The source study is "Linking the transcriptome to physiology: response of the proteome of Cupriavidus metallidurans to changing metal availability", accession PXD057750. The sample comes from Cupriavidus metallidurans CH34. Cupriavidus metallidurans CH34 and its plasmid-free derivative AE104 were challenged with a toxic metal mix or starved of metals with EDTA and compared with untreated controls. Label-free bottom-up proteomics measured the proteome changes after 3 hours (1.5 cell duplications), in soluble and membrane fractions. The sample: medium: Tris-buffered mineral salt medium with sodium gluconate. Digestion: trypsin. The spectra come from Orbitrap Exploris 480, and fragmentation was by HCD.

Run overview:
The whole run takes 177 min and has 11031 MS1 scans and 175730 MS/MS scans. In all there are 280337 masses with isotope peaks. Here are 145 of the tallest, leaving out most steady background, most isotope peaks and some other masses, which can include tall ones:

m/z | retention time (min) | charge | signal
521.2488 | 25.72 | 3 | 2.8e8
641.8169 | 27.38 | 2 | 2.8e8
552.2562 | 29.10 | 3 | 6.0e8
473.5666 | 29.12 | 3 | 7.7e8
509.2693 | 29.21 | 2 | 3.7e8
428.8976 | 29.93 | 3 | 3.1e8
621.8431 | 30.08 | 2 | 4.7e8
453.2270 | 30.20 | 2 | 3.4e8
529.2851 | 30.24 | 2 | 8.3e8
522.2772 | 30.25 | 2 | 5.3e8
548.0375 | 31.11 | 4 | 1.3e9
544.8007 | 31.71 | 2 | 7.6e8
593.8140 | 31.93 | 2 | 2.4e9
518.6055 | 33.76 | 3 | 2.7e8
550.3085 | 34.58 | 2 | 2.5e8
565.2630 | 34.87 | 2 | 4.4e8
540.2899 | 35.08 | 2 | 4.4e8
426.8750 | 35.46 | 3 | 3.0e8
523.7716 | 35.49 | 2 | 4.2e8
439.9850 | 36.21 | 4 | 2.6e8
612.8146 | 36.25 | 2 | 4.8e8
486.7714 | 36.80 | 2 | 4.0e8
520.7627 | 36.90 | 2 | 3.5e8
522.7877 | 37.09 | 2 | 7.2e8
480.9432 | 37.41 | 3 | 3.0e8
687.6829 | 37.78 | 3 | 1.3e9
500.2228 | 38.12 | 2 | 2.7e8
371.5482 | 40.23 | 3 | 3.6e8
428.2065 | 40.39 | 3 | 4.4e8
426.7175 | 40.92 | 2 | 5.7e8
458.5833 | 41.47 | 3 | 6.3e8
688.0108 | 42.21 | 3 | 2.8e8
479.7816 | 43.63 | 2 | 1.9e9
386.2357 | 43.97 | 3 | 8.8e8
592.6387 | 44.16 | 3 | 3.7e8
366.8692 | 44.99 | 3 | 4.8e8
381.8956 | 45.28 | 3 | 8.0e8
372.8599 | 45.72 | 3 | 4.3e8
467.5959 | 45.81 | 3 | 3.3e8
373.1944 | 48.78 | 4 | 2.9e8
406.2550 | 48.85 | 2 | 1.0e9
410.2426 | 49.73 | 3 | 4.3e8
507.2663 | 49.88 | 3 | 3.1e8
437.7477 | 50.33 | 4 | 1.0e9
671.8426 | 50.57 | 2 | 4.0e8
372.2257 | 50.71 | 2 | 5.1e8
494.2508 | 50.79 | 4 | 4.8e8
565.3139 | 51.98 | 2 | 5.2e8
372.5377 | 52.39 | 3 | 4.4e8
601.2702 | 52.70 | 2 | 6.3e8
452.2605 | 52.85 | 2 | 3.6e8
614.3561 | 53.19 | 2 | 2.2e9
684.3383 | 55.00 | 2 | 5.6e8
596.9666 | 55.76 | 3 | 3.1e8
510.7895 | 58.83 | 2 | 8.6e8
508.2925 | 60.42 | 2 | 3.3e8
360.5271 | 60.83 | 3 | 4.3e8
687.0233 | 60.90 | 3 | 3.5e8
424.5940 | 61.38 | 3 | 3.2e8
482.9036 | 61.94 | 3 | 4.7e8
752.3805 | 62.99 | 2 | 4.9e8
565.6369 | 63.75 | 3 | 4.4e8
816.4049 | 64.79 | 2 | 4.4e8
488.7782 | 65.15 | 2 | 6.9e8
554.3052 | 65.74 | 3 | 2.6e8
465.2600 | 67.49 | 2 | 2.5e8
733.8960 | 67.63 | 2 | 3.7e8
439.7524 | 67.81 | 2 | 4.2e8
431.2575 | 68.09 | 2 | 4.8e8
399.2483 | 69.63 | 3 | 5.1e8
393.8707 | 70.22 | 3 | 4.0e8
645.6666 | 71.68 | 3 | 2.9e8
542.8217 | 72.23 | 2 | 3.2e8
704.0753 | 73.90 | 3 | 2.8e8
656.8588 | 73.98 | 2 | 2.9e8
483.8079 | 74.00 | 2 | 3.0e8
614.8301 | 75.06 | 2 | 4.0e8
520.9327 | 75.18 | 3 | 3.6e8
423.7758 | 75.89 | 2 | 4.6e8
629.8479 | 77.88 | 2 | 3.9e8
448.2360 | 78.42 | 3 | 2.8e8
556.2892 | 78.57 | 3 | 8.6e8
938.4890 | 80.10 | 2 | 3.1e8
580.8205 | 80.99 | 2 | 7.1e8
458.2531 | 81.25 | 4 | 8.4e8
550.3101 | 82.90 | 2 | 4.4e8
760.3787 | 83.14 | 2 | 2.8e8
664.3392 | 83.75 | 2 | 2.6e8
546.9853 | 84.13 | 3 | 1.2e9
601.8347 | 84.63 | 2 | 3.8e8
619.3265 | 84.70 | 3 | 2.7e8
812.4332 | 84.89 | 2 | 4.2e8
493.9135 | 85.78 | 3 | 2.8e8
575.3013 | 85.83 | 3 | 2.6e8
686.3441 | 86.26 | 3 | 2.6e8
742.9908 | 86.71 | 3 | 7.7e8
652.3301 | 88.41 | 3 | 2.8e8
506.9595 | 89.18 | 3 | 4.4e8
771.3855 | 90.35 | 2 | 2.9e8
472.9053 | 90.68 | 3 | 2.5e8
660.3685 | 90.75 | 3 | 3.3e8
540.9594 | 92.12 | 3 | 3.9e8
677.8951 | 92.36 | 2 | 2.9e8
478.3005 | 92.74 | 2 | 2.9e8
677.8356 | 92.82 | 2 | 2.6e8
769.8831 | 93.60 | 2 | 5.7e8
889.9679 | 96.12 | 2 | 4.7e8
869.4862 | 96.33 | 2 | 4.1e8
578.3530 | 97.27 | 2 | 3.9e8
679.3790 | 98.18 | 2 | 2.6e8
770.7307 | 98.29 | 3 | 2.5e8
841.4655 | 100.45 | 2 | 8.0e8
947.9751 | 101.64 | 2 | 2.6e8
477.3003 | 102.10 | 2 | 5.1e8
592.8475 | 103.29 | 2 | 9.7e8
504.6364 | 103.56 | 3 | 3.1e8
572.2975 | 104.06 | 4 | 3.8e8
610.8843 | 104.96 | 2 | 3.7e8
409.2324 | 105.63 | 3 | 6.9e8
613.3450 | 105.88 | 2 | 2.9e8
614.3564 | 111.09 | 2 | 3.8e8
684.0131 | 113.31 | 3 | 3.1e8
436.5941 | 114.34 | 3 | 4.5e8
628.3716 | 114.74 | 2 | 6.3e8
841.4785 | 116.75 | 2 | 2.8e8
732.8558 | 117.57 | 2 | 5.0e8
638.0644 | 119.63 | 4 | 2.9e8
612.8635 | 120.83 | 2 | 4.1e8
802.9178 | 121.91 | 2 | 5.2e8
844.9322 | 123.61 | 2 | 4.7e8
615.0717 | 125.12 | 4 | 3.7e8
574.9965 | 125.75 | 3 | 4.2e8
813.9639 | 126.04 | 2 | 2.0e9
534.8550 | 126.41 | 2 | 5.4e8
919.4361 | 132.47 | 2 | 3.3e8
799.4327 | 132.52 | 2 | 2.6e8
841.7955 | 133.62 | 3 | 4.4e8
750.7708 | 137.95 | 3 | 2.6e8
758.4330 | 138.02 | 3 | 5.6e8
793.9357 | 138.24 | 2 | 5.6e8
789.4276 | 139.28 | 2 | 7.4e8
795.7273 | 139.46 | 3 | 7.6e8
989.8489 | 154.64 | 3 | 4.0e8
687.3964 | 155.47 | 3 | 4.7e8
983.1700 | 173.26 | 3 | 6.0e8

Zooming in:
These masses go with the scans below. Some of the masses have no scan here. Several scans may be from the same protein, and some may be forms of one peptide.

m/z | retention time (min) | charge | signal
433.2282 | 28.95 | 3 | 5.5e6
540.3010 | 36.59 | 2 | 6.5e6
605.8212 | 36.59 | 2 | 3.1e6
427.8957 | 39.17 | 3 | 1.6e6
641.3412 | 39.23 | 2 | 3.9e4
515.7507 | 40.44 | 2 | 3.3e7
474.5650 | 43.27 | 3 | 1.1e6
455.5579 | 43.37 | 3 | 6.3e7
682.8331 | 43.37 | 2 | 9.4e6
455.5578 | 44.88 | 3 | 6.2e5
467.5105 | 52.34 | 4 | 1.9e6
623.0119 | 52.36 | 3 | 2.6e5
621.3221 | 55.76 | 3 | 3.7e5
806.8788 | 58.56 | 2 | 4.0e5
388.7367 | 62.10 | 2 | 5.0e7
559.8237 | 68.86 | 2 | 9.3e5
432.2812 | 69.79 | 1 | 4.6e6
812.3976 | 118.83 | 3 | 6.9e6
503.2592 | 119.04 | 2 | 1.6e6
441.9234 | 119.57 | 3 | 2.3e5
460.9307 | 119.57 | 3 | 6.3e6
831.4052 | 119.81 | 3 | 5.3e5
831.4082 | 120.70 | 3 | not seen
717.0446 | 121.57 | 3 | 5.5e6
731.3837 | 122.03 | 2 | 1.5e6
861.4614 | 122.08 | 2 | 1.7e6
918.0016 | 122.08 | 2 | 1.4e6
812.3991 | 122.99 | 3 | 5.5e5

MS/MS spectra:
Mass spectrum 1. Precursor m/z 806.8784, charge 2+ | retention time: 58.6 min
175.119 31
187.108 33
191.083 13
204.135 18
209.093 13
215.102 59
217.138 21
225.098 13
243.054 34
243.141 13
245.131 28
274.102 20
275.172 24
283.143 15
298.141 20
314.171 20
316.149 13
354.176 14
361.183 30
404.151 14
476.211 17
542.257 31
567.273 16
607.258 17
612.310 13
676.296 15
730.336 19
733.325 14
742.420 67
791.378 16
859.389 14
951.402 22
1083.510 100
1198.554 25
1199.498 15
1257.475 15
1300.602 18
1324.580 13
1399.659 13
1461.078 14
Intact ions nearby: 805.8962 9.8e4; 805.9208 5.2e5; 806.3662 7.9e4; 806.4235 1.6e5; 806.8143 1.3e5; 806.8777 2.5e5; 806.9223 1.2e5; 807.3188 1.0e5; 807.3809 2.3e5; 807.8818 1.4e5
Labelled peaks: 567.273 -> y(4); 730.336 -> y(5) +Y; 1083.510 -> y(8) +PQQ; 542.257 -> y(8)++; 215.102 -> b(2) +VD; 314.171 -> b(3) +V; 187.108 -> a(2); 298.141 -> int(DVT-H2O); 316.149 -> int(DVT); 354.176 -> int(PQQ)
Candidates, best first:
#1 VDVTDPQQYEQYK: 0.99
Protein: DUF1330 domain-containing protein (Rmet_1054, Q1LPI6)

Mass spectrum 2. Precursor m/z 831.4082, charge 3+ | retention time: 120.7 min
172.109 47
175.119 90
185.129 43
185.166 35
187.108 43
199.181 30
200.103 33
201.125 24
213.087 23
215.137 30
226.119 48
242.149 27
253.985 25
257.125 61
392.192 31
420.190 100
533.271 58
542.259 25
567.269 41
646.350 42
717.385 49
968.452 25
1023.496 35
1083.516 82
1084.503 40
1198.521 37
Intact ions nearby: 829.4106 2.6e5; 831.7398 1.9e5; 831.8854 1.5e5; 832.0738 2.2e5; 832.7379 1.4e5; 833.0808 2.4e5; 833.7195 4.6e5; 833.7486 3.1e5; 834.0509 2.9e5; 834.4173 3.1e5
Labelled peaks: 567.269 -> y(4); 1083.516 -> y(8); 542.259 -> y(8)++; 1198.521 -> y(9) +D; 200.103 -> b(2) +(cam)-AA; 257.125 -> b(3) +G; 420.190 -> b(4) +Y; 533.271 -> b(5) +I; 646.350 -> b(6) +I; 717.385 -> b(7) +A; 968.452 -> y(7)-H2O; 172.109 -> a(2); 392.192 -> a(4); 185.129 -> int(IA); 201.125 -> int(VT); 213.087 -> int(DP); 226.119 -> int(PQ)
Candidates, best first:
#1 (cam)-AAGYIIAYVDVTDPQQYEQYK: 0.40
Protein: DUF1330 domain-containing protein (Rmet_1054, Q1LPI6), if the peptide is right

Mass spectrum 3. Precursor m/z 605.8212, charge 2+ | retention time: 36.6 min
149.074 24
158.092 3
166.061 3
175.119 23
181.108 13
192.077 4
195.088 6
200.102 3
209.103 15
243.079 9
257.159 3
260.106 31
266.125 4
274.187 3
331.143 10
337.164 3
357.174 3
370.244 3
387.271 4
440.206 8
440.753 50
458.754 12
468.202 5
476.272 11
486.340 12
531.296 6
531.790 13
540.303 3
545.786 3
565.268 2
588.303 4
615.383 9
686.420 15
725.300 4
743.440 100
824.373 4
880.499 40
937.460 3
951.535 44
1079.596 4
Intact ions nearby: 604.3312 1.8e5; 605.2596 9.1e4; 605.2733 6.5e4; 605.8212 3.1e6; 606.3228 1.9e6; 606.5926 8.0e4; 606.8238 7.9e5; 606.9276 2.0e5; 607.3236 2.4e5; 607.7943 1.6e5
Labelled peaks: 175.119 -> y(1) +R; 274.187 -> y(2) +V; 387.271 -> y(3) +L; 486.340 -> y(4) +V; 615.383 -> y(5) +E; 686.420 -> y(6) +A; 743.440 -> y(7) +G; 880.499 -> y(8) +H; 440.753 -> y(8)++; 951.535 -> y(9) +A; 476.272 -> y(9)++; 1079.596 -> y(10) +Q; 540.303 -> y(10)++; 260.106 -> b(2) +MQ; 331.143 -> b(3) +A; 468.202 -> b(4) +H; 725.300 -> b(7) +GAE; 824.373 -> b(8) +V; 937.460 -> b(9) +L; 158.092 -> y(1)-NH3; 257.159 -> y(2)-NH3; 370.244 -> y(3)-NH3; 531.296 -> y(10)-H2O++; 531.790 -> y(10)-NH3++; 243.079 -> b(2)-NH3; 440.206 -> a(4); 181.108 -> int(AH-CO); 195.088 -> int(HG); 200.102 -> int(QA); 209.103 -> int(AH); 266.125 -> int(AHG); 337.164 -> int(QAH); 357.174 -> int(GAEV)
Candidates, best first:
#1 MQAHGAEVLVR: 0.99
Protein: DUF1330 domain-containing protein (Rmet_1054, Q1LPI6)

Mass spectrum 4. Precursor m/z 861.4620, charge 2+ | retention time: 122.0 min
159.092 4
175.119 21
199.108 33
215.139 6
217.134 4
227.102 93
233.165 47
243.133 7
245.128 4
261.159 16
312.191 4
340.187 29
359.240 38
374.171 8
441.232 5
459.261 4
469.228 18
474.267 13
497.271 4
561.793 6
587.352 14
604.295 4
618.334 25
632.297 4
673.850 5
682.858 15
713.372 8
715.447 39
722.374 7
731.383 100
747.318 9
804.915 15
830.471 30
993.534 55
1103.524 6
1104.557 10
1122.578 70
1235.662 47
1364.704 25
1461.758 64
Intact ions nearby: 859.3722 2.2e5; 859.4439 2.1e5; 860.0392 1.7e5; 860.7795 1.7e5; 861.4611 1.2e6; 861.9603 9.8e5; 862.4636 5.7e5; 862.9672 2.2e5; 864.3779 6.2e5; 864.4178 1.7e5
Labelled peaks: 175.119 -> y(1) +R; 359.240 -> y(3) +AL; 474.267 -> y(4) +D; 587.352 -> y(5) +I; 715.447 -> y(6) +K; 830.471 -> y(7) +D; 993.534 -> y(8) +Y; 497.271 -> y(8)++; 1122.578 -> y(9) +E; 561.793 -> y(9)++; 1235.662 -> y(10) +I; 618.334 -> y(10)++; 1364.704 -> y(11) +E; 682.858 -> y(11)++; 1461.758 -> y(12) +P; 731.383 -> y(12)++; 804.915 -> y(13)++ +F; 261.159 -> b(2) +IF; 673.850 -> y(11)-H2O++; 722.374 -> y(12)-H2O++; 233.165 -> a(2); 199.108 -> int(PE-CO); 215.139 -> int(EI-CO); 217.134 -> int(FP-CO); 227.102 -> int(PE); 243.133 -> int(EI); 245.128 -> int(FP); 340.187 -> int(PEI); 374.171 -> int(FPE); 469.228 -> int(PEIE); 632.297 -> int(PEIEY); 747.318 -> int(PEIEYD)
Candidates, best first:
#1 IFPEIEYDKIDALR: 0.99
Protein: Large ribosomal subunit protein uL5 (rplE, Q1LI49)

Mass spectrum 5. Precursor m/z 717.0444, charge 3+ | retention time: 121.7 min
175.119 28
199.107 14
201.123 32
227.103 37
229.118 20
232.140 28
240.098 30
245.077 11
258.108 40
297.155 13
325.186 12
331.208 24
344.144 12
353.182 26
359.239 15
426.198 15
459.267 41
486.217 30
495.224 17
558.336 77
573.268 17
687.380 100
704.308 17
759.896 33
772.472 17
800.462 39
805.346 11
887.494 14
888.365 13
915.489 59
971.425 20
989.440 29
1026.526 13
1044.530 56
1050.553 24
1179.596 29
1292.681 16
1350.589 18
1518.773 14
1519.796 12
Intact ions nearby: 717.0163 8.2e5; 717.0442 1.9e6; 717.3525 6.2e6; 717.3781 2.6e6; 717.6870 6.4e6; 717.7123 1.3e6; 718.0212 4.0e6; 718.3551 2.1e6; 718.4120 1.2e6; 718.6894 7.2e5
Labelled peaks: 175.119 -> y(1) +R; 359.239 -> y(3) +AL; 772.472 -> y(6) +K(cam)ID; 887.494 -> y(7) +D; 1050.553 -> y(8) +Y; 1179.596 -> y(9) +E; 1292.681 -> y(10) +I; 1518.773 -> y(12) +PE; 759.896 -> y(12)++; 258.108 -> b(2) +EQ; 240.098 -> b(2)-H2O; 353.182 -> b(3)-H2O
Candidates, best first:
#1 EQIIFPEIEYDK(cam)IDALR: 0.70
Protein: Large ribosomal subunit protein uL5 (rplE, Q1LI49), if the peptide is right

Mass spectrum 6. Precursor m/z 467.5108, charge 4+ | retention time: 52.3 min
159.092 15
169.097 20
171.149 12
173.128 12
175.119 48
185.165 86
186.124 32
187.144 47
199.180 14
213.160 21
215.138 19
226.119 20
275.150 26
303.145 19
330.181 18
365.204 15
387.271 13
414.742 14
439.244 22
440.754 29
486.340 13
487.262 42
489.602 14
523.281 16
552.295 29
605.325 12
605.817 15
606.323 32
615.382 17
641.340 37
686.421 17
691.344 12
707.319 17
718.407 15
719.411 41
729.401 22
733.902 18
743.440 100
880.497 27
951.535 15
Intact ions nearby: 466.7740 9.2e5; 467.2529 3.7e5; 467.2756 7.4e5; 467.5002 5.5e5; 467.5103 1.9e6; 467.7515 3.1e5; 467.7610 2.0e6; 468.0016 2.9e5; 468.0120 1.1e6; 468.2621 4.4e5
Relative to scan 3, the neutral mass is about 656.39 Da heavier. The peaks in common include scan 3's y(3), y(4), y(5), y(6), y(7), y(8), y(8)++ and y(9).
Labelled peaks: 175.119 -> y(1) +R; 387.271 -> y(3) +LV; 486.340 -> y(4) +V; 615.382 -> y(5) +E; 686.421 -> y(6) +A; 743.440 -> y(7) +G; 880.497 -> y(8) +H; 440.754 -> y(8)++; 951.535 -> y(9) +A; 605.817 -> y(11)++ +MQ; 641.340 -> y(12)++ +A; 733.902 -> y(13)++ +K(cam); 489.602 -> y(13)+++; 523.281 -> y(14)+++ +T; 552.295 -> y(15)+++ +S; 213.160 -> b(2) +VL; 691.344 -> b(13)++; 185.165 -> a(2)
Candidates, best first:
#1 VLSTK(cam)AMQAHGAEVLVR: 0.85
Protein: DUF1330 domain-containing protein (Rmet_1054, Q1LPI6)

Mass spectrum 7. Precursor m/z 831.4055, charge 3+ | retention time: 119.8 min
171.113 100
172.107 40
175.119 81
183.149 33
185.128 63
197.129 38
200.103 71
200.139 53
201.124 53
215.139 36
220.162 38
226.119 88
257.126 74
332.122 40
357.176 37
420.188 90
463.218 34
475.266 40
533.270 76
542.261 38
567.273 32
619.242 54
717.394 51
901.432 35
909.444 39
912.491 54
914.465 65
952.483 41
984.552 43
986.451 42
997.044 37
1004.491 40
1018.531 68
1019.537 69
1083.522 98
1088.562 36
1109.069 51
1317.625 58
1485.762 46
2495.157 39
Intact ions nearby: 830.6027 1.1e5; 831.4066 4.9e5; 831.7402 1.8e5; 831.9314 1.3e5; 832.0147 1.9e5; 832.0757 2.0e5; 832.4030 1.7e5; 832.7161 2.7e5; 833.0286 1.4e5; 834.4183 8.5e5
Labelled peaks: 567.273 -> y(4); 986.451 -> y(7) +QQY; 1083.522 -> y(8) +P; 542.261 -> y(8)++; 200.103 -> b(2) +(cam)-AA; 257.126 -> b(3) +G; 420.188 -> b(4) +Y; 533.270 -> b(5) +I; 717.394 -> b(7) +IA; 172.107 -> a(2)
Candidates, best first:
#1 (cam)-AAGYIIAYVDVTDPQQYEQYK: 0.40
Protein: DUF1330 domain-containing protein (Rmet_1054, Q1LPI6), if the peptide is right

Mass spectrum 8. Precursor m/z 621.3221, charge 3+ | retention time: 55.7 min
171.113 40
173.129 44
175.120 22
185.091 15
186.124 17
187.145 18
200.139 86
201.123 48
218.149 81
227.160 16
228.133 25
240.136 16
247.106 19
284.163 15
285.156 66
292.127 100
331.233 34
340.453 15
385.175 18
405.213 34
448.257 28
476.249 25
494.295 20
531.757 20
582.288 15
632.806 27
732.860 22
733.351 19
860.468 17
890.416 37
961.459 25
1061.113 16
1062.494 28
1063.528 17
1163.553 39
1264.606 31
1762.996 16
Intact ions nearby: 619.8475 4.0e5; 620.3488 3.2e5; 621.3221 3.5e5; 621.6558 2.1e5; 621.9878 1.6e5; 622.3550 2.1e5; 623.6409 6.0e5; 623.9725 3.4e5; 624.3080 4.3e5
Labelled peaks: 218.149 -> y(2) +AK; 890.416 -> y(7); 961.459 -> y(8) +A; 1062.494 -> y(9) +T; 531.757 -> y(9)++; 1163.553 -> y(10) +T; 582.288 -> y(10)++; 1264.606 -> y(11) +T; 632.806 -> y(11)++; 732.860 -> y(13)++ +SI; 171.113 -> b(2) +GL; 285.156 -> b(3) +N; 200.139 -> y(2)-H2O; 201.123 -> y(2)-NH3; 228.133 -> int(LN)
Candidates, best first:
#1 GLNISITTTAK(cam)NDEEAK: 0.65
Protein: Large ribosomal subunit protein uL5 (rplE, Q1LI49), if the peptide is right

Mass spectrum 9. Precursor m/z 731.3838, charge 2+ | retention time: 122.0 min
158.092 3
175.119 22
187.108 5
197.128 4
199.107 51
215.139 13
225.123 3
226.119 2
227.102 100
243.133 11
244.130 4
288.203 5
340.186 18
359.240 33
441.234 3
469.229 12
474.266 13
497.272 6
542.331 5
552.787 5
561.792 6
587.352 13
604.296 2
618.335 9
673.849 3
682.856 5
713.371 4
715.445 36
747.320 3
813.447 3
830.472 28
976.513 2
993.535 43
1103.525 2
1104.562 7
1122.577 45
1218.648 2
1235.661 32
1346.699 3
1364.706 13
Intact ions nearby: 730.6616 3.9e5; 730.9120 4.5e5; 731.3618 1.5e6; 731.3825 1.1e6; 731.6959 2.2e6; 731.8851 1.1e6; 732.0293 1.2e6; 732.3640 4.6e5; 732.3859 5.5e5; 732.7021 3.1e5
Against scan 4, this peptide measures about 260.16 Da lighter. The peaks in common include that scan's y(8), y(8)++, y(9), y(9)++, y(10), y(10)++, y(11) and y(11)++.
Labelled peaks: 175.119 -> y(1) +R; 288.203 -> y(2) +L; 359.240 -> y(3) +A; 474.266 -> y(4) +D; 587.352 -> y(5) +I; 715.445 -> y(6) +K; 830.472 -> y(7) +D; 993.535 -> y(8) +Y; 497.272 -> y(8)++; 1122.577 -> y(9) +E; 561.792 -> y(9)++; 1235.661 -> y(10) +I; 618.335 -> y(10)++; 1364.706 -> y(11) +E; 682.856 -> y(11)++; 227.102 -> b(2) +PE; 340.186 -> b(3) +I; 469.229 -> b(4) +E; 747.320 -> b(6) +YD; 1103.525 -> b(9) +KID; 158.092 -> y(1)-NH3; 813.447 -> y(7)-NH3; 976.513 -> y(8)-NH3; 1104.562 -> y(9)-H2O; 552.787 -> y(9)-H2O++; 1346.699 -> y(11)-H2O; 673.849 -> y(11)-H2O++; 199.107 -> a(2); 441.234 -> a(4); 215.139 -> int(EI-CO); 225.123 -> int(EI-H2O); 243.133 -> int(EI); 244.130 -> int(DK)
Candidates, best first:
#1 PEIEYDKIDALR: 0.99
Protein: Large ribosomal subunit protein uL5 (rplE, Q1LI49)

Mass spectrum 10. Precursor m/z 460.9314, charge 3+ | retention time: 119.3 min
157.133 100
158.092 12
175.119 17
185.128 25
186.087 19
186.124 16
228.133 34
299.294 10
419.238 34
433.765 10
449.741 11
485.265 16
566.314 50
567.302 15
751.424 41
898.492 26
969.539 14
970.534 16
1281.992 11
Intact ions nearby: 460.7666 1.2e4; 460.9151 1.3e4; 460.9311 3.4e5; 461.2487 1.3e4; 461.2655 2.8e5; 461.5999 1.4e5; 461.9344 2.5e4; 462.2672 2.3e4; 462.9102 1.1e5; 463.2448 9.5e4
Labelled peaks: 175.119 -> y(1) +R; 419.238 -> y(3) +PF; 566.314 -> y(4) +F; 751.424 -> y(5) +K(cam); 898.492 -> y(6) +F; 449.741 -> y(6)++; 969.539 -> y(7) +A; 485.265 -> y(7)++; 185.128 -> b(2) +AL; 158.092 -> y(1)-NH3; 157.133 -> a(2); 186.087 -> int(NA); 228.133 -> int(LN); 970.534 -> y(7) 13C
Candidates, best first:
#1 ALLNAFK(cam)FPFR: 0.90
Protein: Large ribosomal subunit protein uL5 (rplE, Q1LI49)

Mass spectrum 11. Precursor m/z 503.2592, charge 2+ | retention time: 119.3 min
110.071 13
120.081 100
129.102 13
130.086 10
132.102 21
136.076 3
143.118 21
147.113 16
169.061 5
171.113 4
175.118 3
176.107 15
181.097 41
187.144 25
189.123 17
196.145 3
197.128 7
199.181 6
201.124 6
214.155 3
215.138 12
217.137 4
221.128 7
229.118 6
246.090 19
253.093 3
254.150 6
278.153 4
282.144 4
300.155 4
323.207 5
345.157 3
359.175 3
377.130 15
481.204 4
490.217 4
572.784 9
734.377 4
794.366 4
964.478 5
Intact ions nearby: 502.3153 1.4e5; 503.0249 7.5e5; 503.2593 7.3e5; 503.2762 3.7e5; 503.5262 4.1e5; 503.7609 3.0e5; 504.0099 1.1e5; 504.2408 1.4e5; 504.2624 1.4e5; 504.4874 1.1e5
Labelled peaks: 132.102 -> y(1) +I; 189.123 -> y(2) +G; 246.090 -> b(2) +MN; 377.130 -> b(3) +M; 490.217 -> b(4) +I; 171.113 -> y(2)-H2O; 300.155 -> y(3)-H2O
Candidates, best first:
#1 MNMIVVEGI: 0.99
Protein: DUF1330 domain-containing protein (Rmet_1054, Q1LPI6)

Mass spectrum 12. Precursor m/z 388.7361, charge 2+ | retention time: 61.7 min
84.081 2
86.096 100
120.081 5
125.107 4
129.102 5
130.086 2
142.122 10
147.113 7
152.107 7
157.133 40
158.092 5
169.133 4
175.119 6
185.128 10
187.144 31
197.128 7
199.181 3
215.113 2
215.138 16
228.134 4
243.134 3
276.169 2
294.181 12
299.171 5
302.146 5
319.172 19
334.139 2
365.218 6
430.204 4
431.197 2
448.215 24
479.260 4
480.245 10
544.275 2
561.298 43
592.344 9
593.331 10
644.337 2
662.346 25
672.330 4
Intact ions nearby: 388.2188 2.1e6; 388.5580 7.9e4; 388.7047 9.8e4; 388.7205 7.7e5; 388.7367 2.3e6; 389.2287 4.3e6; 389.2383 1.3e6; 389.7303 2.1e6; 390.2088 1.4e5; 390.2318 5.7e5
Against scan 10, the neutral mass is about 604.31 Da lighter. Recurring here: scan 10's b(2). Shifted by that mass: that scan's y(5) to 147.113 (y(1) here), y(6) to 294.181 (y(2) here), y(7) to 365.218 (y(3) here).
Labelled peaks: 147.113 -> y(1) +K; 294.181 -> y(2) +F; 365.218 -> y(3) +A; 479.260 -> y(4) +N; 592.344 -> y(5) +L; 185.128 -> b(2) +AL; 129.102 -> y(1)-H2O; 130.086 -> y(1)-NH3; 276.169 -> y(2)-H2O; 157.133 -> a(2); 228.134 -> int(LN); 299.171 -> int(LNA); 84.081 -> imm. K-NH3; 86.096 -> imm. L/I; 120.081 -> imm. F
Candidates, best first:
#1 ALLNAFK: 0.99
Protein: Large ribosomal subunit protein uL5 (rplE, Q1LI49)

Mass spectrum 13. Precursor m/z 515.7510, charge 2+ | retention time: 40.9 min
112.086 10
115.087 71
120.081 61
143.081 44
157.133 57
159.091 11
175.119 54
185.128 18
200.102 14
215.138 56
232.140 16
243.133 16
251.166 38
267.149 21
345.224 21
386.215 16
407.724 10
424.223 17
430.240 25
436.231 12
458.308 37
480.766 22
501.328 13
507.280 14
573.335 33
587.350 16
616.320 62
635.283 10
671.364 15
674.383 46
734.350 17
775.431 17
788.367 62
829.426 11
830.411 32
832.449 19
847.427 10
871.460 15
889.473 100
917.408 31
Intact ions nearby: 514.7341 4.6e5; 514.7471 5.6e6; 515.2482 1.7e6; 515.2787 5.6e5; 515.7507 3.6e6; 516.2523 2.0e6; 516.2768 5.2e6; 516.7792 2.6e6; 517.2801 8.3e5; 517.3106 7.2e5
Labelled peaks: 175.119 -> y(1) +R; 430.240 -> y(4) +GPT; 616.320 -> y(5) +W; 788.367 -> y(7) +GD; 917.408 -> y(8) +E; 243.133 -> b(2) +LE; 215.138 -> a(2); 112.086 -> imm. R-NH3; 159.091 -> imm. W
Candidates, best first:
#1 LEGDWGPTR: 0.99
Protein: DUF1330 domain-containing protein (Rmet_1054, Q1LPI6)

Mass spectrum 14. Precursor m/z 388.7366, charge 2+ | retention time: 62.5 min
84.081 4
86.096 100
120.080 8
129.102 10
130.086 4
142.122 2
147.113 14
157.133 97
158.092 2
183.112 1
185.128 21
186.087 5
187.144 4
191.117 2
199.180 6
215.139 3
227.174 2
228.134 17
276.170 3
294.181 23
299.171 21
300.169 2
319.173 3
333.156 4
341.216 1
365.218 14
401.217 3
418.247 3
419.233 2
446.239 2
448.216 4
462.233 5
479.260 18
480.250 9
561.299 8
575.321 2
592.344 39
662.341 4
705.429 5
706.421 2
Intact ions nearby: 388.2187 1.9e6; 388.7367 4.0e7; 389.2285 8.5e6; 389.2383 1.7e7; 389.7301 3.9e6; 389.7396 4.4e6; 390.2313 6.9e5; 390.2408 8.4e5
The same precursor as scan 12. Recurring here: that scan's b(2), y(1), y(2), y(3), y(4) and y(5).
Labelled peaks: 147.113 -> y(1) +K; 294.181 -> y(2) +F; 365.218 -> y(3) +A; 479.260 -> y(4) +N; 592.344 -> y(5) +L; 705.429 -> y(6) +L; 185.128 -> b(2) +AL; 129.102 -> y(1)-H2O; 130.086 -> y(1)-NH3; 276.170 -> y(2)-H2O; 462.233 -> y(4)-NH3; 575.321 -> y(5)-NH3; 157.133 -> a(2); 158.092 -> int(NA-CO); 186.087 -> int(NA); 199.180 -> int(LL-CO); 227.174 -> int(LL); 228.134 -> int(LN); 299.171 -> int(LNA); 333.156 -> int(NAF); 341.216 -> int(LLN); 446.239 -> int(LNAF); 84.081 -> imm. K-NH3; 86.096 -> imm. L/I; 120.080 -> imm. F
Candidates, best first:
#1 ALLNAFK: 0.99
Protein: Large ribosomal subunit protein uL5 (rplE, Q1LI49)

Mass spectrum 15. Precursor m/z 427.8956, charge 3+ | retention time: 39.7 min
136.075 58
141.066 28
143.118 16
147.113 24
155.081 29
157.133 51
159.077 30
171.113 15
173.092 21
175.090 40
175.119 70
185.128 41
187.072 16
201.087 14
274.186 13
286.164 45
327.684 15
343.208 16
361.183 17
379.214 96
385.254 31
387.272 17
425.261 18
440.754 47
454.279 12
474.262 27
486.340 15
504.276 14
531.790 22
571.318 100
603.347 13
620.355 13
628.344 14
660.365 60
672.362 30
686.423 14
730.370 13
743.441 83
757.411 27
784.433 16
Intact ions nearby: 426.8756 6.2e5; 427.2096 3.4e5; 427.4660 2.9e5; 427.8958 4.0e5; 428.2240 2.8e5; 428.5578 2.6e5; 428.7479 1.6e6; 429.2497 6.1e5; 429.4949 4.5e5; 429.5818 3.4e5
Compared with scan 3, the neutral mass is about 71.04 Da heavier. The peaks in common include scan 3's y(1), y(2), y(3), y(4), y(6), y(7) and y(8)++.
Labelled peaks: 175.119 -> y(1) +R; 274.186 -> y(2) +V; 387.272 -> y(3) +L; 486.340 -> y(4) +V; 686.423 -> y(6) +AE; 743.441 -> y(7) +G; 440.754 -> y(8)++ +H; 531.790 -> y(10)-NH3++; 175.090 -> a(2)
Candidates, best first:
#1 AMQAHGAEVLVR: 0.99
Protein: DUF1330 domain-containing protein (Rmet_1054, Q1LPI6)

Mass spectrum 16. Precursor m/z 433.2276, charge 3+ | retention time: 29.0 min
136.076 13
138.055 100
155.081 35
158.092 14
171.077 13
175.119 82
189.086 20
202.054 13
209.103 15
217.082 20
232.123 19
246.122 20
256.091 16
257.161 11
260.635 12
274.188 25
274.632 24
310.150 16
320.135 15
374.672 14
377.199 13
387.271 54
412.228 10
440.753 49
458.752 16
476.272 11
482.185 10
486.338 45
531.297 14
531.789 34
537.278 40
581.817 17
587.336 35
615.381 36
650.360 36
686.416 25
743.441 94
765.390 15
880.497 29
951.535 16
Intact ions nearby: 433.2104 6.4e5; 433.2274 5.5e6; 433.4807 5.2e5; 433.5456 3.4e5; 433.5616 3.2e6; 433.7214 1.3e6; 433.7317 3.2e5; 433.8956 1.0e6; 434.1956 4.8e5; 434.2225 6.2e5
Compared with scan 15, this peptide measures about 16.00 Da heavier. Shared peaks include scan 15's y(1), y(2), y(3), y(4), y(6), y(7) and y(8)++.
Labelled peaks: 175.119 -> y(1) +R; 274.188 -> y(2) +V; 387.271 -> y(3) +L; 486.338 -> y(4) +V; 615.381 -> y(5) +E; 686.416 -> y(6) +A; 743.441 -> y(7) +G; 880.497 -> y(8) +H; 440.753 -> y(8)++; 951.535 -> y(9) +A; 476.272 -> y(9)++; 158.092 -> y(1)-NH3; 257.161 -> y(2)-NH3; 531.297 -> y(10)-H2O++; 531.789 -> y(10)-NH3++; 155.081 -> b(2)-CH4SO; 209.103 -> int(AH)
Candidates, best first:
#1 AM(ox)QAHGAEVLVR: 0.99
Protein: DUF1330 domain-containing protein (Rmet_1054, Q1LPI6)

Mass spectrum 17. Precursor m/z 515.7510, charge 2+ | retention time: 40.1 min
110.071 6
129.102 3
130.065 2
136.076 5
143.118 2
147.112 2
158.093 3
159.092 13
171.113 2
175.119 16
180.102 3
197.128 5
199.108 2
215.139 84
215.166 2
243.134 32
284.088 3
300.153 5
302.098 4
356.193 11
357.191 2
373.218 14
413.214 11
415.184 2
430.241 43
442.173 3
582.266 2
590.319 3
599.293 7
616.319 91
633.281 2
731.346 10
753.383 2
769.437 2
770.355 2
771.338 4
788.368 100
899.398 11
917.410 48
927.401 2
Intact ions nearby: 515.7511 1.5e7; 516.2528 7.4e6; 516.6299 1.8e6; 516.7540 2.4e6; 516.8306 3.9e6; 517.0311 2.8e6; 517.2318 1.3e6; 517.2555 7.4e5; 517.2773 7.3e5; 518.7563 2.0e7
The same precursor as scan 13. Recurring here: that scan's b(2), y(1), y(4), y(5), y(7) and y(8).
Labelled peaks: 175.119 -> y(1) +R; 373.218 -> y(3) +PT; 430.241 -> y(4) +G; 616.319 -> y(5) +W; 731.346 -> y(6) +D; 788.368 -> y(7) +G; 917.410 -> y(8) +E; 243.134 -> b(2) +LE; 300.153 -> b(3) +G; 415.184 -> b(4) +D; 158.093 -> y(1)-NH3; 356.193 -> y(3)-NH3; 413.214 -> y(4)-NH3; 599.293 -> y(5)-NH3; 770.355 -> y(7)-H2O; 771.338 -> y(7)-NH3; 899.398 -> y(8)-H2O; 215.139 -> a(2); 171.113 -> int(PT-CO); 199.108 -> int(PT); 284.088 -> int(EGD-H2O); 302.098 -> int(EGD); 159.092 -> imm. W
Candidates, best first:
#1 LEGDWGPTR: 0.99
Protein: DUF1330 domain-containing protein (Rmet_1054, Q1LPI6)

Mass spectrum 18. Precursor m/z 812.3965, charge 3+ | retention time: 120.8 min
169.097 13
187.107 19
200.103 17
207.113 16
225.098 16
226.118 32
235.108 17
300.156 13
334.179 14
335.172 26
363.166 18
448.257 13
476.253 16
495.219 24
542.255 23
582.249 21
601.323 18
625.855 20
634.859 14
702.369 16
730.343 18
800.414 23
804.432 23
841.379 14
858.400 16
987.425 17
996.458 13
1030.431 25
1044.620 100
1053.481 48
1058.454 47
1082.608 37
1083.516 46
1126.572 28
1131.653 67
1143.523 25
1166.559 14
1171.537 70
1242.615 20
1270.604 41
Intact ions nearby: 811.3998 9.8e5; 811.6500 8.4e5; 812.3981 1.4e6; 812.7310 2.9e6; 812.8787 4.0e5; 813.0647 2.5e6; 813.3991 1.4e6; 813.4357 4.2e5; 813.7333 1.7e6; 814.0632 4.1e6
Against scan 1, this peptide measures about 822.43 Da heavier. The peaks in common include scan 1's y(5), y(8) and y(8)++.
Labelled peaks: 730.343 -> y(5); 858.400 -> y(6) +Q; 1083.516 -> y(8) +PQ; 542.255 -> y(8)++; 200.103 -> b(3) +AAG; 363.166 -> b(4) +Y; 476.253 -> b(5) +I; 841.379 -> y(6)-NH3; 335.172 -> a(4); 448.257 -> a(5)
Candidates, best first:
#1 AAGYIIAYVDVTDPQQYEQYK: 0.90
Protein: DUF1330 domain-containing protein (Rmet_1054, Q1LPI6)

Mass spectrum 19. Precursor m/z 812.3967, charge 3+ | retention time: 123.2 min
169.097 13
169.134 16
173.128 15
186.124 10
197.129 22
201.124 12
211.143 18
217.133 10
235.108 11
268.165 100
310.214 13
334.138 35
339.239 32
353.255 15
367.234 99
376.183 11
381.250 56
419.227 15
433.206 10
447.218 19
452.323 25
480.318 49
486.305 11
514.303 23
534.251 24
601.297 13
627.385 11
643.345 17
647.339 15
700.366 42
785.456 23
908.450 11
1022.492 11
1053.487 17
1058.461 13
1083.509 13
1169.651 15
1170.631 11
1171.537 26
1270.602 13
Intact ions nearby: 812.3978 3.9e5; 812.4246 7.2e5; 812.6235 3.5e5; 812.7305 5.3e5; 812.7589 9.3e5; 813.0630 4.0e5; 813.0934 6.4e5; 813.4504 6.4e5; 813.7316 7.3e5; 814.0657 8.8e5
Labelled peaks: 1083.509 -> y(8)
Candidates, best first:
#1 AAGYIIAYVDVTDPQQYEQYK: 0.60
Protein: DUF1330 domain-containing protein (Rmet_1054, Q1LPI6), if the peptide is right

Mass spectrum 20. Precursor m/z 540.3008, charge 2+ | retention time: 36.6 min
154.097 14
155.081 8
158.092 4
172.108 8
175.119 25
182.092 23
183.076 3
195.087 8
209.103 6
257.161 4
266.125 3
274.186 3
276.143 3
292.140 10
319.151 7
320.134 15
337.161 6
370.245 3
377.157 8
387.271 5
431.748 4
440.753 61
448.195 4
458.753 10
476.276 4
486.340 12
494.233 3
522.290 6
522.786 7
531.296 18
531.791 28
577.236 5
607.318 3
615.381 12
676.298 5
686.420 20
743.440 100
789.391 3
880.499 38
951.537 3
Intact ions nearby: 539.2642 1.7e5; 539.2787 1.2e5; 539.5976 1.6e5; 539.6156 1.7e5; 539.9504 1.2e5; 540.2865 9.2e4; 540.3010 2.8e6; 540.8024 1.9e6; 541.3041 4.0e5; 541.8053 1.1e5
Relative to scan 3, the neutral mass is about 131.04 Da lighter. The two peak together, so the shorter may have broken off the longer in the ion source. Recurring here: scan 3's y(4), y(5), y(6), y(7), y(8), y(8)++, y(9) and y(9)++. Moved by the same mass: scan 3's b(4) to 337.161 (b(3) here).
Labelled peaks: 175.119 -> y(1) +R; 274.186 -> y(2) +V; 387.271 -> y(3) +L; 486.340 -> y(4) +V; 615.381 -> y(5) +E; 686.420 -> y(6) +A; 743.440 -> y(7) +G; 880.499 -> y(8) +H; 440.753 -> y(8)++; 951.537 -> y(9) +A; 476.276 -> y(9)++; 337.161 -> b(3) +QAH; 158.092 -> y(1)-NH3; 257.161 -> y(2)-NH3; 370.245 -> y(3)-NH3; 431.748 -> y(8)-H2O++; 182.092 -> b(2)-H2O; 183.076 -> b(2)-NH3; 319.151 -> b(3)-H2O; 320.134 -> b(3)-NH3; 377.157 -> b(4)-NH3; 448.195 -> b(5)-NH3; 577.236 -> b(6)-NH3; 676.298 -> b(7)-NH3; 789.391 -> b(8)-NH3; 172.108 -> a(2); 531.296 -> precursor-H2O++; 531.791 -> precursor-NH3++; 195.087 -> int(HG); 209.103 -> int(AH); 266.125 -> int(AHG)
Candidates, best first:
#1 QAHGAEVLVR: 0.99
Protein: DUF1330 domain-containing protein (Rmet_1054, Q1LPI6)

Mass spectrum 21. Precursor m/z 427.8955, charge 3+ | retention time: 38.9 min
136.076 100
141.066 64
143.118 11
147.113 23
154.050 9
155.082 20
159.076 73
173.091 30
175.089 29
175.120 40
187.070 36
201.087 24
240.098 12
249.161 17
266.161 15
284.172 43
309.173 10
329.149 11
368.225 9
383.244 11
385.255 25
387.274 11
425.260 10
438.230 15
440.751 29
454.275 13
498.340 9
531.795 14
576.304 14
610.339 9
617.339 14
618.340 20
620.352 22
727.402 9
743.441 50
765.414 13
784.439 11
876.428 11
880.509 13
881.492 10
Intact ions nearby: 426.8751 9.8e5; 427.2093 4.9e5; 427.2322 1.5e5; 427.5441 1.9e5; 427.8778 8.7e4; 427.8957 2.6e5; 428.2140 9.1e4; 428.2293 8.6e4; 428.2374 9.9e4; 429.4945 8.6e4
Same precursor as scan 15. The peaks in common include scan 15's y(1), y(3), y(7) and y(8)++.
Labelled peaks: 175.120 -> y(1) +R; 387.274 -> y(3) +LV; 743.441 -> y(7); 880.509 -> y(8) +H; 440.751 -> y(8)++; 531.795 -> y(10)-NH3++; 175.089 -> a(2)
Candidates, best first:
#1 AMQAHGAEVLVR: 0.90
Protein: DUF1330 domain-containing protein (Rmet_1054, Q1LPI6)

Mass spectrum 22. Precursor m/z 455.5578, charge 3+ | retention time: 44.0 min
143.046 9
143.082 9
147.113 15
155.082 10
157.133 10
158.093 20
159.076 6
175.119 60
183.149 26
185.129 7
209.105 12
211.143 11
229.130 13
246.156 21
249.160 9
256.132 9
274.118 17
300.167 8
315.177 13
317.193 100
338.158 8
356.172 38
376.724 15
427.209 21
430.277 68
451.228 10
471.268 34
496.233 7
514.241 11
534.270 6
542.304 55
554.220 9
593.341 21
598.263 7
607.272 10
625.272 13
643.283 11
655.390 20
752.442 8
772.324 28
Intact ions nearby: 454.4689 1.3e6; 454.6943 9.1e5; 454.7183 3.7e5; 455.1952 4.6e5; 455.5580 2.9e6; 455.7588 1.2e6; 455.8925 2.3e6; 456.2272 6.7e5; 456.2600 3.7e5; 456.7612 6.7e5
Labelled peaks: 175.119 -> y(1) +R; 246.156 -> y(2) +A; 317.193 -> y(3) +A; 430.277 -> y(4) +L; 593.341 -> y(5) +Y; 356.172 -> b(3) +AFH; 427.209 -> b(4) +A; 514.241 -> b(5) +S; 643.283 -> b(6) +E; 772.324 -> b(7) +E; 158.093 -> y(1)-NH3; 229.130 -> y(2)-NH3; 300.167 -> y(3)-NH3; 338.158 -> b(3)-H2O; 496.233 -> b(5)-H2O; 625.272 -> b(6)-H2O; 143.082 -> int(AA); 157.133 -> int(LA-CO); 159.076 -> int(AS); 185.129 -> int(LA); 209.105 -> int(HA)
Candidates, best first:
#1 AFHASEEYLAAR: 0.99
Protein: DUF1330 domain-containing protein (Rmet_1054, Q1LPI6)

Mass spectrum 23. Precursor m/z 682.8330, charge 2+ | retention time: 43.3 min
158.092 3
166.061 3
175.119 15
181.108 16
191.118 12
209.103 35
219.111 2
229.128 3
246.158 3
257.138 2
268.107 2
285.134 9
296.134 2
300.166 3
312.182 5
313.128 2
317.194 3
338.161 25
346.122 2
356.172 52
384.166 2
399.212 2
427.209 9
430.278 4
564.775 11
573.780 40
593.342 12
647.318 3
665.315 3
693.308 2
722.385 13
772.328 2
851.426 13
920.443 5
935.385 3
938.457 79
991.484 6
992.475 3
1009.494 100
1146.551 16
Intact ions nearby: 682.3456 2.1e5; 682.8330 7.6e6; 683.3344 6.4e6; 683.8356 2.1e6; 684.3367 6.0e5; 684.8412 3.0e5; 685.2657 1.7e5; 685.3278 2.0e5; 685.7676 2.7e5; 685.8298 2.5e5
The same neutral mass as scan 22, in a different charge state. The peaks in common include scan 22's b(3), b(4), b(7), y(1), y(2), y(3), y(4) and y(5).
Labelled peaks: 175.119 -> y(1) +R; 246.158 -> y(2) +A; 317.194 -> y(3) +A; 430.278 -> y(4) +L; 593.342 -> y(5) +Y; 722.385 -> y(6) +E; 851.426 -> y(7) +E; 938.457 -> y(8) +S; 1009.494 -> y(9) +A; 1146.551 -> y(10) +H; 573.780 -> y(10)++; 647.318 -> y(11)++ +F; 219.111 -> b(2) +AF; 356.172 -> b(3) +H; 427.209 -> b(4) +A; 772.328 -> b(7) +SEE; 935.385 -> b(8) +Y; 158.092 -> y(1)-NH3; 229.128 -> y(2)-NH3; 300.166 -> y(3)-NH3; 920.443 -> y(8)-H2O; 991.484 -> y(9)-H2O; 992.475 -> y(9)-NH3; 564.775 -> y(10)-H2O++; 338.161 -> b(3)-H2O; 191.118 -> a(2); 399.212 -> a(4); 181.108 -> int(HA-CO); 209.103 -> int(HA); 257.138 -> int(FH-CO); 285.134 -> int(FH); 296.134 -> int(HAS); 346.122 -> int(SEE)
Candidates, best first:
#1 AFHASEEYLAAR: 0.99
Protein: DUF1330 domain-containing protein (Rmet_1054, Q1LPI6)

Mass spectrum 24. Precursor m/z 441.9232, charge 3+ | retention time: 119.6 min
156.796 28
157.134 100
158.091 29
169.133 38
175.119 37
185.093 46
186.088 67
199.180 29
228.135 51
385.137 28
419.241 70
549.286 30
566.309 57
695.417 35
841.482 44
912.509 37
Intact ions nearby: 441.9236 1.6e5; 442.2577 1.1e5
Compared with scan 10, the neutral mass is about 57.02 Da lighter. The peaks in common include that scan's y(1), y(3) and y(4). Moved by the same mass: scan 10's y(7) to 912.509.
Labelled peaks: 175.119 -> y(1) +R; 419.241 -> y(3) +PF; 566.309 -> y(4) +F; 912.509 -> y(7) +AFK; 158.091 -> y(1)-NH3; 549.286 -> y(4)-NH3; 157.134 -> a(2); 186.088 -> int(NA); 228.135 -> int(LN)
Candidates, best first:
#1 ALLNAFKFPFR: 0.95
Protein: Large ribosomal subunit protein uL5 (rplE, Q1LI49)

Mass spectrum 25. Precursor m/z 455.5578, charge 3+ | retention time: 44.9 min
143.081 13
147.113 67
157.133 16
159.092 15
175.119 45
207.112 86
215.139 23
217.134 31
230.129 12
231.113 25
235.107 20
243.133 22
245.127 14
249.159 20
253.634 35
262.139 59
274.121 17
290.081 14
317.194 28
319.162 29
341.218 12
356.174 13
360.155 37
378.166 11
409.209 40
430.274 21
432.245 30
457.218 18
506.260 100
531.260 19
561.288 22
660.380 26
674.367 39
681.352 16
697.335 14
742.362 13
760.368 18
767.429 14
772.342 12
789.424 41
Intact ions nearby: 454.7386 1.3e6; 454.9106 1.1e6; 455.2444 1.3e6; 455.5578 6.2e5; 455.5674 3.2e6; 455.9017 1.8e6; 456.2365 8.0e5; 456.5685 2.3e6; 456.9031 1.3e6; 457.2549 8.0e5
Same precursor as scan 22. Recurring here: that scan's b(3), y(1), y(3) and y(4).
Labelled peaks: 175.119 -> y(1) +R; 317.194 -> y(3) +AA; 430.274 -> y(4) +L; 356.174 -> b(3) +AFH
Candidates, best first:
#1 AFHASEEYLAAR: 0.90
Protein: DUF1330 domain-containing protein (Rmet_1054, Q1LPI6)
Looks chimeric with: AYIEIGDK (2+), giving 147.113 -> y(1); 235.107 -> b(2); 262.139 -> y(2); 319.162 -> y(3); 432.245 -> y(4); 561.288 -> y(5); 674.367 -> y(6)

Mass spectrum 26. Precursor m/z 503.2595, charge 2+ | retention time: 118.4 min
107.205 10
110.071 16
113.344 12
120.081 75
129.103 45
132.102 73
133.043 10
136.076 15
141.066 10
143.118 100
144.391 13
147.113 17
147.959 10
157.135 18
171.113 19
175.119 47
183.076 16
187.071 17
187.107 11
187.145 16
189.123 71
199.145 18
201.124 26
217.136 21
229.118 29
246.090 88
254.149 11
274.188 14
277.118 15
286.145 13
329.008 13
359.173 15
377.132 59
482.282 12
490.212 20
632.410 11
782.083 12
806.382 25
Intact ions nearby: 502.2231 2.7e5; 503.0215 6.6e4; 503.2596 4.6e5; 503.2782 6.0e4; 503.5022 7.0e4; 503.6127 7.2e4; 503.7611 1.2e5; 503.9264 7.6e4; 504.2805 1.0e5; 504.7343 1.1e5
The same precursor as scan 11. Recurring here: scan 11's b(2), b(3), b(4), y(1) and y(2).
Labelled peaks: 132.102 -> y(1) +I; 189.123 -> y(2) +G; 246.090 -> b(2) +MN; 377.132 -> b(3) +M; 490.212 -> b(4) +I; 171.113 -> y(2)-H2O; 359.173 -> int(NMI)
Candidates, best first:
#1 MNMIVVEGI: 0.98
Protein: DUF1330 domain-containing protein (Rmet_1054, Q1LPI6)

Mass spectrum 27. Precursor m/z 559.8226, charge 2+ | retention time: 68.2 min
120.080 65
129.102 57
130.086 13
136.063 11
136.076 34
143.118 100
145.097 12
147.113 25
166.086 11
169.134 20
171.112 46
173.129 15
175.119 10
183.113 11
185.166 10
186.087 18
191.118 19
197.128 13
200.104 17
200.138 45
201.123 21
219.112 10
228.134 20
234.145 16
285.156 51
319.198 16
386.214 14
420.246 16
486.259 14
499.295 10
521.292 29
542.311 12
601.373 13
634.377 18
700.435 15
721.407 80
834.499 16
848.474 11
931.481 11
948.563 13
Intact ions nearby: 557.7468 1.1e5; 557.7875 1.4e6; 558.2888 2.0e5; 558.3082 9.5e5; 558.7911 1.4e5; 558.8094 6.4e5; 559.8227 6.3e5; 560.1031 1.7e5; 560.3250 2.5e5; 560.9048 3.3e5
Labelled peaks: 147.113 -> y(1) +K; 319.198 -> y(3) +TA; 420.246 -> y(4) +T; 521.292 -> y(5) +T; 634.377 -> y(6) +I; 721.407 -> y(7) +S; 834.499 -> y(8) +I; 171.112 -> b(2) +GL; 285.156 -> b(3) +N; 129.102 -> y(1)-H2O; 130.086 -> y(1)-NH3; 200.138 -> y(2)-H2O; 201.123 -> y(2)-NH3; 143.118 -> a(2); 228.134 -> int(LN)
Candidates, best first:
#1 GLNISITTTAK: 0.99
Protein: Large ribosomal subunit protein uL5 (rplE, Q1LI49)

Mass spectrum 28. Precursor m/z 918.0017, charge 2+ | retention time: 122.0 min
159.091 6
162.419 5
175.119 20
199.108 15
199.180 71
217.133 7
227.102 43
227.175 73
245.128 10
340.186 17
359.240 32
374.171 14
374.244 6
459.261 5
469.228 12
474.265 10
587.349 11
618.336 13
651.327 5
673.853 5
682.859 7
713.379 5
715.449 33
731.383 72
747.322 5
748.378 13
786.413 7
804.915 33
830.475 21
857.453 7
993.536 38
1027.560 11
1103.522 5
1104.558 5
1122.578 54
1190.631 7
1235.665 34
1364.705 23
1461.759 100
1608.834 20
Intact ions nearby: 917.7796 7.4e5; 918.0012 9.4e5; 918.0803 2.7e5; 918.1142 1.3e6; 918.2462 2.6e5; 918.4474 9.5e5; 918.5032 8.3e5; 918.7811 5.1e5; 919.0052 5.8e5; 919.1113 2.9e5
Against scan 4, this peptide measures about 113.08 Da heavier. The two peak together, so the shorter may have broken off the longer in the ion source. The peaks in common include scan 4's y(9), y(10), y(10)++, y(11), y(11)++, y(12), y(12)++ and y(13)++. Shifted by that mass: that scan's b(2) to 374.244 (b(3) here).
Labelled peaks: 175.119 -> y(1) +R; 359.240 -> y(3) +AL; 474.265 -> y(4) +D; 587.349 -> y(5) +I; 715.449 -> y(6) +K; 830.475 -> y(7) +D; 993.536 -> y(8) +Y; 1122.578 -> y(9) +E; 1235.665 -> y(10) +I; 618.336 -> y(10)++; 1364.705 -> y(11) +E; 682.859 -> y(11)++; 1461.759 -> y(12) +P; 731.383 -> y(12)++; 1608.834 -> y(13) +F; 804.915 -> y(13)++; 227.175 -> b(2) +II; 374.244 -> b(3) +F; 1104.558 -> y(9)-H2O; 673.853 -> y(11)-H2O++; 199.180 -> a(2); 199.108 -> int(PE-CO); 217.133 -> int(FP-CO); 227.102 -> int(PE); 245.128 -> int(FP); 340.186 -> int(PEI); 374.171 -> int(FPE); 469.228 -> int(PEIE); 747.322 -> int(PEIEYD)
Candidates, best first:
#1 IIFPEIEYDKIDALR: 0.99
Protein: Large ribosomal subunit protein uL5 (rplE, Q1LI49)

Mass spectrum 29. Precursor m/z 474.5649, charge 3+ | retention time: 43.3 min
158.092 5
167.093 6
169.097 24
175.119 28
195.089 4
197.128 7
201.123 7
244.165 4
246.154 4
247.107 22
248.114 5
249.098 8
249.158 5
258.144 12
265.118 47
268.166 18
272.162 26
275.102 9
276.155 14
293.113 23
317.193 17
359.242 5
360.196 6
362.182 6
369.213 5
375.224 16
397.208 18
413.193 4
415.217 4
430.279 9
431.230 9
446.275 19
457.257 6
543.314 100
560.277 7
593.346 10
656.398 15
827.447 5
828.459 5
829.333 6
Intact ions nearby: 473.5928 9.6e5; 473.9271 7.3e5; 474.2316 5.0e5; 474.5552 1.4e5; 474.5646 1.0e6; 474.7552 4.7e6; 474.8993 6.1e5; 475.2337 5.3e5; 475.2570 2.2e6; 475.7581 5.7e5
Labelled peaks: 175.119 -> y(1) +R; 246.154 -> y(2) +A; 317.193 -> y(3) +A; 430.279 -> y(4) +L; 593.346 -> y(5) +Y; 413.193 -> b(3) +(cam)-AFH; 829.333 -> b(7); 158.092 -> y(1)-NH3
Candidates, best first:
#1 (cam)-AFHASEEYLAAR: 0.50
#2 AFH(cam)ASEEYLAAR: 0.25
The peaks do not settle the modification site.
Protein: DUF1330 domain-containing protein (Rmet_1054, Q1LPI6), if the peptide is right

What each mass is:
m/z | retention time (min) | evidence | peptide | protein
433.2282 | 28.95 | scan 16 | AM(ox)QAHGAEVLVR | DUF1330 domain-containing protein (Q1LPI6)
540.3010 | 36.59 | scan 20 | QAHGAEVLVR | DUF1330 domain-containing protein (Q1LPI6)
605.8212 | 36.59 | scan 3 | MQAHGAEVLVR | DUF1330 domain-containing protein (Q1LPI6)
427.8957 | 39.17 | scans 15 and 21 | AMQAHGAEVLVR | DUF1330 domain-containing protein (Q1LPI6)
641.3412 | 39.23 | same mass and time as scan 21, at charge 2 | AMQAHGAEVLVR | DUF1330 domain-containing protein (Q1LPI6)
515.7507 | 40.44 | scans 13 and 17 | LEGDWGPTR | DUF1330 domain-containing protein (Q1LPI6)
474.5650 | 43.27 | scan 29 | (cam)-AFHASEEYLAAR (only a guess) | DUF1330 domain-containing protein (Q1LPI6), if the peptide is right
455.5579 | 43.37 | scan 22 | AFHASEEYLAAR | DUF1330 domain-containing protein (Q1LPI6)
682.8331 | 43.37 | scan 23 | AFHASEEYLAAR | DUF1330 domain-containing protein (Q1LPI6)
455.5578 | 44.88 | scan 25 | AFHASEEYLAAR | DUF1330 domain-containing protein (Q1LPI6)
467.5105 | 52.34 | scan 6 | VLSTK(cam)AMQAHGAEVLVR | DUF1330 domain-containing protein (Q1LPI6)
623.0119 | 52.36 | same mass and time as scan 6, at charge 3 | VLSTK(cam)AMQAHGAEVLVR | DUF1330 domain-containing protein (Q1LPI6)
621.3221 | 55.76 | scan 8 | GLNISITTTAK(cam)NDEEAK (uncertain) | rplE, if the peptide is right
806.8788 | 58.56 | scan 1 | VDVTDPQQYEQYK | DUF1330 domain-containing protein (Q1LPI6)
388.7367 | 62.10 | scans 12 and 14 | ALLNAFK | rplE
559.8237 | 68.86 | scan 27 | GLNISITTTAK | rplE
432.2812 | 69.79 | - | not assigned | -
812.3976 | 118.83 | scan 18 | AAGYIIAYVDVTDPQQYEQYK | DUF1330 domain-containing protein (Q1LPI6)
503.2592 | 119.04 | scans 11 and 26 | MNMIVVEGI | DUF1330 domain-containing protein (Q1LPI6)
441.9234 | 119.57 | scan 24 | ALLNAFKFPFR | rplE
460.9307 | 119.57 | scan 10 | ALLNAFK(cam)FPFR | rplE
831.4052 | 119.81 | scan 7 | (cam)-AAGYIIAYVDVTDPQQYEQYK (only a guess) | DUF1330 domain-containing protein (Q1LPI6), if the peptide is right
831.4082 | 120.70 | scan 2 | (cam)-AAGYIIAYVDVTDPQQYEQYK (only a guess) | DUF1330 domain-containing protein (Q1LPI6), if the peptide is right
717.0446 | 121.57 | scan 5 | EQIIFPEIEYDK(cam)IDALR (uncertain) | rplE, if the peptide is right
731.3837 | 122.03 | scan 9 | PEIEYDKIDALR | rplE
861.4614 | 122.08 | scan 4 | IFPEIEYDKIDALR | rplE
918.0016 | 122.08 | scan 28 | IIFPEIEYDKIDALR | rplE
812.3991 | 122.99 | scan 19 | AAGYIIAYVDVTDPQQYEQYK (uncertain) | DUF1330 domain-containing protein (Q1LPI6), if the peptide is right

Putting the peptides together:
- Scans 1, 3, 6, 11, 13, 15, 16, 17, 18, 20, 21, 22, 23, 25 and 26: 9 peptides of DUF1330 domain-containing protein (Rmet_1054, Q1LPI6). These scans cover residues 2-39, 46-54, 68-79 and 88-96 of its 96 residues. Scans 2, 7, 19 and 29 may belong here too.
- Scans 4, 9, 10, 12, 14, 24, 27 and 28: 6 peptides of Large ribosomal subunit protein uL5 (rplE, Q1LI49). These scans cover residues 137-162 and 169-179 of its 180 residues. Scans 5 and 8 may belong here too.